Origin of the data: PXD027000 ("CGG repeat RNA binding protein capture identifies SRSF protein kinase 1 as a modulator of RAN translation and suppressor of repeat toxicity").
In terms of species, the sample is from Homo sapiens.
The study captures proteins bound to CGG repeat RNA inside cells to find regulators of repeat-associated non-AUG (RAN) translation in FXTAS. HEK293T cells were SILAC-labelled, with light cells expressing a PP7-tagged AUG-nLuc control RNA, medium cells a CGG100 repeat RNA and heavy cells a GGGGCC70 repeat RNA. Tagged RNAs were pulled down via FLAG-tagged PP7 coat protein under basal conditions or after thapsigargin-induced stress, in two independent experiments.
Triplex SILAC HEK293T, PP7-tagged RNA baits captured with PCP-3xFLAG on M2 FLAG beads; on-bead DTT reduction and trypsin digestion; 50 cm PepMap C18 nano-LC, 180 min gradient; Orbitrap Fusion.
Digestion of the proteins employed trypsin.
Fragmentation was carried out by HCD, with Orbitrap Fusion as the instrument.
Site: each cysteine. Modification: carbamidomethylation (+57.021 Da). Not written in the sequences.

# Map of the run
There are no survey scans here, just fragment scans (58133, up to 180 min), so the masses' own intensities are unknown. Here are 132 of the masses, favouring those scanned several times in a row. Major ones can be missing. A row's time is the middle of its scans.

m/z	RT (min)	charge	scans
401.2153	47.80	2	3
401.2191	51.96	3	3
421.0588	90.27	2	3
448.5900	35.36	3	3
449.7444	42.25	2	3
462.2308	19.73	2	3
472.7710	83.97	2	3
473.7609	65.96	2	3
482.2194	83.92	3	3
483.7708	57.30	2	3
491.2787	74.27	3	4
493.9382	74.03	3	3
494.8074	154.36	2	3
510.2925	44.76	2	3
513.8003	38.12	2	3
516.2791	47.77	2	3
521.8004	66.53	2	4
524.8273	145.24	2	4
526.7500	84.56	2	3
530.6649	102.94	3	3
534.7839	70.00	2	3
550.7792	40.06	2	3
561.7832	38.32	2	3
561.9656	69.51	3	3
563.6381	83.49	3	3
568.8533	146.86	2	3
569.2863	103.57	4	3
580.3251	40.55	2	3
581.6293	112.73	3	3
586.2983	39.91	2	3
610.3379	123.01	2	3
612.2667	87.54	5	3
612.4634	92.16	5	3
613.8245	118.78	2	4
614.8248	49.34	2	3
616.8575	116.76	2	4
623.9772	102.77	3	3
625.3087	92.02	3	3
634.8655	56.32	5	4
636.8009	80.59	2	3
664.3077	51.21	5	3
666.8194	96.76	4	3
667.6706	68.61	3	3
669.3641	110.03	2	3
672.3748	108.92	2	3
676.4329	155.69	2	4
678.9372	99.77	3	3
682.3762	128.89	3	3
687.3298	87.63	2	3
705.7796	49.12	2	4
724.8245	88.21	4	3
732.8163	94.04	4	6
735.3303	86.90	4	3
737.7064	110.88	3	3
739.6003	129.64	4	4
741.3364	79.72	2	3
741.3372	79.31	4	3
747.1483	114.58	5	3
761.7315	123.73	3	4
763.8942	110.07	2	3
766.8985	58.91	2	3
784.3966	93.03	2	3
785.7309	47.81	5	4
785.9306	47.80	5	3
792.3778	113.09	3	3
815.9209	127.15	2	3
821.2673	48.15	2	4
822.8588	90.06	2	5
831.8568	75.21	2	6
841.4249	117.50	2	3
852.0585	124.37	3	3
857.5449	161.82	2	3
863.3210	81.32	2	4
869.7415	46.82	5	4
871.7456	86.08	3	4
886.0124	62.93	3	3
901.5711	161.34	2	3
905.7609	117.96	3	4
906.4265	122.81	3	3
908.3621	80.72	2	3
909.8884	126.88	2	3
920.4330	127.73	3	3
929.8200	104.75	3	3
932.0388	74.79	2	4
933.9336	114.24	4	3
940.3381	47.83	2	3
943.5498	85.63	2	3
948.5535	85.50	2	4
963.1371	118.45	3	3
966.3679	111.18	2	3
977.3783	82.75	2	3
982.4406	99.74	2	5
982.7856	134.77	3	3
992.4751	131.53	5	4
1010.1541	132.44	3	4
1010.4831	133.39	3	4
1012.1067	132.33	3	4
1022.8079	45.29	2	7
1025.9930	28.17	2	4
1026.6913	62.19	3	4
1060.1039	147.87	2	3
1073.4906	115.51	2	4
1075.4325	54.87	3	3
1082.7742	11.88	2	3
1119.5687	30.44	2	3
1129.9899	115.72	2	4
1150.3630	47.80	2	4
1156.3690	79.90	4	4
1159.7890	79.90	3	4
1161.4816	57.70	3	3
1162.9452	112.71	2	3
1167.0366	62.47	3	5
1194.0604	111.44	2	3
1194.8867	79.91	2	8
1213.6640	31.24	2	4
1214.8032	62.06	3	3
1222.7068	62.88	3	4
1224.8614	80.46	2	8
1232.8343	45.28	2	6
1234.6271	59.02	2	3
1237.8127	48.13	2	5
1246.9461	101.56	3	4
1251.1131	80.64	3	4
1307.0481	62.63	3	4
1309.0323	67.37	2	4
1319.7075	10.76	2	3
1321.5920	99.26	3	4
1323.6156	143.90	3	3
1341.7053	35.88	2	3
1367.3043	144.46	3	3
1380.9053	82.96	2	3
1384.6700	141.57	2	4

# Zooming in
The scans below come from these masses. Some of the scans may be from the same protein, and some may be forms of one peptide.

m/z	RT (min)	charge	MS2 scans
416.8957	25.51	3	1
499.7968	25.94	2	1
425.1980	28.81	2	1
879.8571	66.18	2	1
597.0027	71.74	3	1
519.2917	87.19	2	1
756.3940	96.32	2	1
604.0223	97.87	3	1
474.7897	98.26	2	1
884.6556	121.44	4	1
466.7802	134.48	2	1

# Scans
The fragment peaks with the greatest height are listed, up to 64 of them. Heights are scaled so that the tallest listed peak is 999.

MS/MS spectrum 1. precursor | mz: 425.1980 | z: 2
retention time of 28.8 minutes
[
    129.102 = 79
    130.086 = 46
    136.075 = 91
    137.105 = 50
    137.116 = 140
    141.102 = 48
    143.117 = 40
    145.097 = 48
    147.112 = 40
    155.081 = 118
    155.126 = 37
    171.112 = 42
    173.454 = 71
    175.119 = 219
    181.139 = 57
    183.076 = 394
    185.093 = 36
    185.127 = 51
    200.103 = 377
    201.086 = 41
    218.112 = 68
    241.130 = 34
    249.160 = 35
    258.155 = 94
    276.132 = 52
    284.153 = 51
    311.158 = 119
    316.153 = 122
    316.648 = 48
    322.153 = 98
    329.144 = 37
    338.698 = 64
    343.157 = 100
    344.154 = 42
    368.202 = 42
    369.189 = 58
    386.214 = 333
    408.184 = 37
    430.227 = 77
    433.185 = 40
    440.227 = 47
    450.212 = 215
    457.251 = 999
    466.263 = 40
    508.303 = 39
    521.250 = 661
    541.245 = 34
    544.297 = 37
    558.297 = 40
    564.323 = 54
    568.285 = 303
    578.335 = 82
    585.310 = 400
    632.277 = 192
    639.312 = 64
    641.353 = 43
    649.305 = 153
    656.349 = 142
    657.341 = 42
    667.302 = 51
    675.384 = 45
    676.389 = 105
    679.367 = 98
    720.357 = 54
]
Annotation:
- 457.251: y4-CH4SO
- 521.250: y4
- 585.310: y5-CH4SO
- 183.076: b2-H2O
- 386.214: y3-CH4SO
- 175.119: y1
- 450.212: y3
- 632.277: y5-NH3
- 649.305: y5
- 656.349: y6-CH4SO
- 322.153: y2
- 258.155: y2-CH4SO
- 316.648: y5-NH3++
- 201.086: b2
- 433.185: y3-NH3
- 329.144: b3
Interpretation: (+42.01)-SAQAQM(+15.99)R (near certain)

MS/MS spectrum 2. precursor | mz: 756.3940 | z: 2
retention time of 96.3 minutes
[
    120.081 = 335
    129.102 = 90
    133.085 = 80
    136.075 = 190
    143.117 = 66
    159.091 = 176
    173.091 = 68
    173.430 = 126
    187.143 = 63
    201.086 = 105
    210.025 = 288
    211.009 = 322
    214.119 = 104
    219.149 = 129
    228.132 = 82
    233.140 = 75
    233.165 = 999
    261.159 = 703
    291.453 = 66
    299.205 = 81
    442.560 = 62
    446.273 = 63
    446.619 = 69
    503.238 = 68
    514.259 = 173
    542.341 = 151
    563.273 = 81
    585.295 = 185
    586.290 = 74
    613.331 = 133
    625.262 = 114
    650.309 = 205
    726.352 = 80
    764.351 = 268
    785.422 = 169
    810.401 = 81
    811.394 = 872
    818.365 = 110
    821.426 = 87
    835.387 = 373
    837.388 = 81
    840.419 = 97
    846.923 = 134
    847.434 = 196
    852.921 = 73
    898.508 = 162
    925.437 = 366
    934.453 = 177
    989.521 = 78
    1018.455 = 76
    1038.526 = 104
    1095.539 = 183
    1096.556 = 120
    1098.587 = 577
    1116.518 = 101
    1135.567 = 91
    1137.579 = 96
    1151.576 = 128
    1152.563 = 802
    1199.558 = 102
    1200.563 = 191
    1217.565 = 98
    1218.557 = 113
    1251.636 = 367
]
Annotation:
- 233.165: a2
- 811.394: y7
- 1152.563: y11
- 261.159: b2
- 1251.636: y12
- 925.437: y8
- 120.081: imm(F)
- 585.295: y5
- 1095.539: y10
- 514.259: y4
- 201.086: int EA
- 1038.526: y9
- 214.119: int VGG
- 228.132: int LN
- 173.091: int AT
Interpretation: IFVGGLNPEATEEK(+8.01) (near certain)

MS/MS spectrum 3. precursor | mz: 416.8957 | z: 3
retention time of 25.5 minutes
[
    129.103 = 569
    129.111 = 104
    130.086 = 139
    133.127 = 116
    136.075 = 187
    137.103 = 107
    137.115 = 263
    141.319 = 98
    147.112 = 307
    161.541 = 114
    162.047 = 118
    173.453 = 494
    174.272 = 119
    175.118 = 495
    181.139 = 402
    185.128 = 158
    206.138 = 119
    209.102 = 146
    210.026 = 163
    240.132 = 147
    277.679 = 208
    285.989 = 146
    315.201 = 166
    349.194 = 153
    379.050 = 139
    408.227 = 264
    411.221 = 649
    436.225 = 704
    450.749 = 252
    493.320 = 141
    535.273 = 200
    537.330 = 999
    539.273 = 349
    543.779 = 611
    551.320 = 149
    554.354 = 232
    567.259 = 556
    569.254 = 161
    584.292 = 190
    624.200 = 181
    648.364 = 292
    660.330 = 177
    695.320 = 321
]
Annotation:
- 537.330: y4-NH3
- 436.225: b4
- 411.221: p-NH3+++
- 543.779: y9++
- 567.259: b5
- 181.139: y1
- 539.273: a5
- 695.320: b6
- 408.227: a4
- 450.749: y7++
- 554.354: y4
- 277.679: y4++
- 535.273: y9-NH3++
- 349.194: b3
Interpretation: R(+6.02)GESMQPNR(+6.02)R(+6.02) (near certain)

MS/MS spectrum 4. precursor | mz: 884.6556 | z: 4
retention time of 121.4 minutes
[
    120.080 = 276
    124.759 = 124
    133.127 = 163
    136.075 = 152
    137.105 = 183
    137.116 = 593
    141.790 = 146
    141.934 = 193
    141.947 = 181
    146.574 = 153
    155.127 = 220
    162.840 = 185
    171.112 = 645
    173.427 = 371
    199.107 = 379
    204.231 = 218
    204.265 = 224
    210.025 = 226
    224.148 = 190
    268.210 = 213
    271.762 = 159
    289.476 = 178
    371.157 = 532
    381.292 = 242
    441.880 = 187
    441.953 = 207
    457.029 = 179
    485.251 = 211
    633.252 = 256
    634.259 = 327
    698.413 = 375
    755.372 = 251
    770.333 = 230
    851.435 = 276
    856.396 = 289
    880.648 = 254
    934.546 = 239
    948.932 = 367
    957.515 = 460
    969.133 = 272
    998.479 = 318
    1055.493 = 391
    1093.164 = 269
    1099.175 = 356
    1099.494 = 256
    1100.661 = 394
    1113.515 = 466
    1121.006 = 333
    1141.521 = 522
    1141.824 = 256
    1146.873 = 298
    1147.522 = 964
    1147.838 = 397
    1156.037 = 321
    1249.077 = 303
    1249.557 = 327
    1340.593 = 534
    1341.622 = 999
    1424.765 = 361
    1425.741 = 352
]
Annotation:
- 171.112: a2
- 137.116: y1-H2O
- 1340.593: y23++
- 371.157: b4
- 957.515: y8
- 199.107: b2
- 698.413: y6
- 948.932: y16++
- 998.479: y17++
- 1146.873: y30+++
- 856.396: b8
- 120.080: imm(F)
- 633.252: b6
- 755.372: y13++
- 381.292: y3
- 155.127: y1
- 268.210: y2
Interpretation: PTGDFDSK(+8.01)PSWADQVEEEGEDDK(+8.01)CVTSELLK(+8.01) (very likely)

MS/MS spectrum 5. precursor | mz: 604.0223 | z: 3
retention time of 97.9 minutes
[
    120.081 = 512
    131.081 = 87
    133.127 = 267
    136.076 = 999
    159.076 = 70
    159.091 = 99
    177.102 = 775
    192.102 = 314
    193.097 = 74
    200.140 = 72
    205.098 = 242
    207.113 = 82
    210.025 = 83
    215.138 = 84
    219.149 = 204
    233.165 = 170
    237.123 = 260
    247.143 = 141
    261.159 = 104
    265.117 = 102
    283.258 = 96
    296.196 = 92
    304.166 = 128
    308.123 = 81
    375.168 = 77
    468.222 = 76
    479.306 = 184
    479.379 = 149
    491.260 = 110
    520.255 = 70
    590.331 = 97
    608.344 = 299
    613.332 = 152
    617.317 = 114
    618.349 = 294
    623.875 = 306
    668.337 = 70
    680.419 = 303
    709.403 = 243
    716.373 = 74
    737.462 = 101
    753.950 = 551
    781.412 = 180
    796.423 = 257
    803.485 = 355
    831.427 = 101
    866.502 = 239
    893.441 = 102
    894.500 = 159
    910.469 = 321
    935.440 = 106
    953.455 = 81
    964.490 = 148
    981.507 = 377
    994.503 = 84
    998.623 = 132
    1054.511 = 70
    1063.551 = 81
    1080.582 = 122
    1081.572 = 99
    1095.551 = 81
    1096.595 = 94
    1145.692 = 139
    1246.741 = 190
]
Annotation:
- 177.102: a2
- 753.950: y12++
- 120.081: imm(F)
- 803.485: y13++
- 623.875: y10++
- 680.419: y11++
- 133.127: y1-H2O
- 205.098: b2
- 866.502: y7
- 1246.741: y10
- 479.379: y4
- 1145.692: y9
- 998.623: y8
- 304.166: b3
- 737.462: y6
- 283.258: y2
- 520.255: int K(+4.03)EEE
Interpretation: GFVFITFK(+4.03)EEEPVK(+4.03)K(+4.03) (near certain)

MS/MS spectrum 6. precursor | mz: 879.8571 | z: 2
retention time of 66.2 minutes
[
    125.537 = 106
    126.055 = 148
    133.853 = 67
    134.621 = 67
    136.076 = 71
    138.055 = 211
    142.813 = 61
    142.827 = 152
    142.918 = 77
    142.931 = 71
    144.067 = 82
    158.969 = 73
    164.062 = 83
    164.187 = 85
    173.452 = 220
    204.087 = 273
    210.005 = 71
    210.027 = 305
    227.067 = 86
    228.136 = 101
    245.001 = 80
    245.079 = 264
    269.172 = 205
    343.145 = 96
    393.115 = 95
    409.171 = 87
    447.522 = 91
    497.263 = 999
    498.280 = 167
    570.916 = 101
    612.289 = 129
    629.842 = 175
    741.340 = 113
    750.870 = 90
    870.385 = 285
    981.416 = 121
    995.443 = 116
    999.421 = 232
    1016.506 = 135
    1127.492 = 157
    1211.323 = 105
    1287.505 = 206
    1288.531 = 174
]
Annotation:
- 497.263: y4
- 870.385: y7
- 245.079: b2
- 999.421: y8
- 1287.505: y10
- 269.172: y2
- 1127.492: y9
- 612.289: y5
- 981.416: y8-H2O
- 741.340: y6
- 228.136: int LN
- 343.145: int PMN
- 227.067: b2-H2O
Interpretation: EDLNCQEEEDPMNK(+8.01) (near certain)

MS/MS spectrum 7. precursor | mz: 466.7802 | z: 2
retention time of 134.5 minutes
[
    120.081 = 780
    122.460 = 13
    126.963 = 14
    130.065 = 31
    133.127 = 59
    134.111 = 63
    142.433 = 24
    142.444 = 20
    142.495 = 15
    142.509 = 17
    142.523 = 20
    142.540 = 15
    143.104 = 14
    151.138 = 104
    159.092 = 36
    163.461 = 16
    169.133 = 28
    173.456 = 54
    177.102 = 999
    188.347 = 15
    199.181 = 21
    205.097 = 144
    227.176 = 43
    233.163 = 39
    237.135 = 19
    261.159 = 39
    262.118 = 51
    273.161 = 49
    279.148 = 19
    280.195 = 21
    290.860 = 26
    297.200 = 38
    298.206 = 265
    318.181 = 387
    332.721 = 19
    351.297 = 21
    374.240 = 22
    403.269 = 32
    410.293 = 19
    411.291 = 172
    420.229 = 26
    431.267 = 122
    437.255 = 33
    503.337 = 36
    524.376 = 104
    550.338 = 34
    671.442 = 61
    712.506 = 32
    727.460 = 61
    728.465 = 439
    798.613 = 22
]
Annotation:
- 177.102: a2
- 120.081: imm(F)
- 728.465: y6
- 318.181: int GFI
- 298.206: y2
- 411.291: y3
- 205.097: b2
- 431.267: int GFIL
- 524.376: y4
- 151.138: y1
- 134.111: y1-NH3
- 671.442: y5
- 133.127: y1-H2O
- 262.118: b3
- 227.176: int IL
- 261.159: int FI
- 280.195: y2-H2O
- 199.181: int IL-CO
Interpretation: GFGFILFK(+4.03) (near certain)

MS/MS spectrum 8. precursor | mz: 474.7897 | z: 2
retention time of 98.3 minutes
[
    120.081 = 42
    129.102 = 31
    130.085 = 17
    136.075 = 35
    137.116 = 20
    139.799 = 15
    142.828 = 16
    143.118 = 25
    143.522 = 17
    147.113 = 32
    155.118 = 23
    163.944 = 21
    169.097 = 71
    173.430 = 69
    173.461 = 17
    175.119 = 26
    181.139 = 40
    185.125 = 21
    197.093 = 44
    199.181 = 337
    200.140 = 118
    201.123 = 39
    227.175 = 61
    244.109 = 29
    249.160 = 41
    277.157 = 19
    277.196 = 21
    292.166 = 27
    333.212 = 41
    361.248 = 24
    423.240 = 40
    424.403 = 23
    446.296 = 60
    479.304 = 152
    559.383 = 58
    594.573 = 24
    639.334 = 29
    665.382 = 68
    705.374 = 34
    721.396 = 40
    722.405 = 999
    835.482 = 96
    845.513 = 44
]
Annotation:
- 722.405: y6
- 199.181: a2
- 479.304: y4
- 835.482: y7
- 665.382: y5
- 227.175: b2
- 181.139: y1
- 705.374: y6-NH3
- 244.109: int GW
- 277.196: y2-NH3
Interpretation: LIGWGQIR(+6.02) (near certain)

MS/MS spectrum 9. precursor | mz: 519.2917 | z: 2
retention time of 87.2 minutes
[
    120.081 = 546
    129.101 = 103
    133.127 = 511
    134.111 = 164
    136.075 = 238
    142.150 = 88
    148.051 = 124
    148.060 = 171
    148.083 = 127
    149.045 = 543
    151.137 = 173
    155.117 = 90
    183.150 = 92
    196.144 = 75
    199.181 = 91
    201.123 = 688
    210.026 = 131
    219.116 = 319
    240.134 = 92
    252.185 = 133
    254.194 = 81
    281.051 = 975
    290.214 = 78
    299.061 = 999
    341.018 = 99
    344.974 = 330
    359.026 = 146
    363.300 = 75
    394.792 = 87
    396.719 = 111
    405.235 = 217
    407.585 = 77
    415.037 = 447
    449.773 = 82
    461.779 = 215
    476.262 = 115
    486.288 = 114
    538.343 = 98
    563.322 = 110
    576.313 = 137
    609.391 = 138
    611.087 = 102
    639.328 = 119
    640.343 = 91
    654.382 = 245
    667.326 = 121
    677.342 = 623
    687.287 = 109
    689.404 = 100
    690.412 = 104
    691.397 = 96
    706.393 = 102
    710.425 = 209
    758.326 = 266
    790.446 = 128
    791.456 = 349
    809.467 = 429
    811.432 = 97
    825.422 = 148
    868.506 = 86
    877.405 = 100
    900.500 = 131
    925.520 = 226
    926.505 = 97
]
Annotation:
- 201.123: a2
- 677.342: y5
- 120.081: imm(F)
- 133.127: y1-H2O
- 809.467: y6
- 791.456: y6-H2O
- 136.075: imm(Y)
- 405.235: y6++
- 461.779: y7++
- 151.137: y1
- 134.111: y1-NH3
- 252.185: y2
- 639.328: b5
- 476.262: b4
- 396.719: y6-NH3++
Interpretation: DLK(+4.03)DYFTK(+4.03) (near certain)

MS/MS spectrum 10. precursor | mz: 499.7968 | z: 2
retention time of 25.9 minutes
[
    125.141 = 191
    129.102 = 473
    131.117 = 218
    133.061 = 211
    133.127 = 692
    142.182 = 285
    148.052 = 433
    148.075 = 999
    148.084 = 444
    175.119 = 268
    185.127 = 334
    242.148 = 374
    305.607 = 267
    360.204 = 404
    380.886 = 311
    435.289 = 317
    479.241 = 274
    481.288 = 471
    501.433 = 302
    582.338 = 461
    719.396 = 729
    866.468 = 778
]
Annotation:
- 866.468: y8
- 719.396: y7
- 133.127: y1-H2O
- 481.288: y5
- 582.338: y6
- 360.204: y7++
Interpretation: K(+4.03)FHTVSGSK(+4.03) (near certain)

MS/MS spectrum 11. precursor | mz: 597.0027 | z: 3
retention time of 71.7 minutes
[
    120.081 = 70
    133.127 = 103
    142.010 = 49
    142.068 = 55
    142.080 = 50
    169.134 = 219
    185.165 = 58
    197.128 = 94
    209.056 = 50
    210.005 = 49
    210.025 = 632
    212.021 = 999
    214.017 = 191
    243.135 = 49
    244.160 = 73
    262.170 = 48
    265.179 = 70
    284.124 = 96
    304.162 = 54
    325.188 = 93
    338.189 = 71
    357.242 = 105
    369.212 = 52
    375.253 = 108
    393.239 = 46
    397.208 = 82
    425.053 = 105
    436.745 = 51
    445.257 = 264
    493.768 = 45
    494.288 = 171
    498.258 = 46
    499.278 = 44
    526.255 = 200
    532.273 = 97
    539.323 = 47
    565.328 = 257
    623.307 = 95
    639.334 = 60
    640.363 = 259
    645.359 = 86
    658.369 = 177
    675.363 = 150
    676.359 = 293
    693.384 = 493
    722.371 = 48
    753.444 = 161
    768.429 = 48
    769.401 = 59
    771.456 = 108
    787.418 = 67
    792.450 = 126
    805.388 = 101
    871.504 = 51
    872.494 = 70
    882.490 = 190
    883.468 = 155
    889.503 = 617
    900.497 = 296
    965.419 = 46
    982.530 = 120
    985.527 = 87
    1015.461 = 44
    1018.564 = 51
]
Annotation:
- 889.503: y8
- 693.384: y6
- 900.497: b8
- 676.359: y6-NH3
- 445.257: y8++
- 640.363: b6-H2O
- 565.328: y5
- 169.134: int PV-CO
- 882.490: b8-H2O
- 658.369: b6
- 494.288: y4
- 753.444: b7-H2O
- 883.468: b8-NH3
- 675.363: y6-H2O
- 792.450: y7
- 771.456: b7
- 375.253: b3
- 357.242: b3-H2O
- 133.127: y1-H2O
- 284.124: int PGE
- 623.307: int PGELEP
- 197.128: int PV
- 325.188: int PVQ
- 397.208: int LPGE
- 244.160: b2-H2O
- 338.189: y6-H2O++
- 265.179: y2
- 871.504: y8-H2O
- 436.745: y8-NH3++
- 243.135: int EL
- 262.170: b2
- 393.239: y3
- 499.278: b9++
Interpretation: EK(+4.03)LPGELEPVQATQNK(+4.03) (near certain)

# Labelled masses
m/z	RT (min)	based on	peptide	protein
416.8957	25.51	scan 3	R(+6.02)GESMQPNR(+6.02)R(+6.02)	EIF3G
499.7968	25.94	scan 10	K(+4.03)FHTVSGSK(+4.03)	HNRNPAB
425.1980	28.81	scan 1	(+42.01)-SAQAQM(+15.99)R	LUC7L2 (or a close relative)
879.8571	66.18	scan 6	EDLNCQEEEDPMNK(+8.01)	EIF3G
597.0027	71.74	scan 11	EK(+4.03)LPGELEPVQATQNK(+4.03)	EIF3G
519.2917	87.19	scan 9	DLK(+4.03)DYFTK(+4.03)	HNRNPAB
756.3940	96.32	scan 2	IFVGGLNPEATEEK(+8.01)	a variant or close relative of HNRNPAB
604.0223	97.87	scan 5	GFVFITFK(+4.03)EEEPVK(+4.03)K(+4.03)	HNRNPAB
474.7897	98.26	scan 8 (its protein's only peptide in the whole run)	LIGWGQIR(+6.02)	EIF2S3B (or a close relative) (rests on one peptide)
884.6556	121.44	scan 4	PTGDFDSK(+8.01)PSWADQVEEEGEDDK(+8.01)CVTSELLK(+8.01)	EIF3G
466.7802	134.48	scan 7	GFGFILFK(+4.03)	HNRNPAB

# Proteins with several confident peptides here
- Scans 2, 5, 7, 9 and 10: 5 peptides of Heterogeneous nuclear ribonucleoprotein A/B (HNRNPAB, Q99729) or of its close relatives.
- Scans 3, 4, 6 and 11: 4 peptides of Eukaryotic translation initiation factor 3 subunit G (EIF3G, O75821). These scans cover residues 2-32, 135-148, 194-209 and 225-234 of its 320 residues.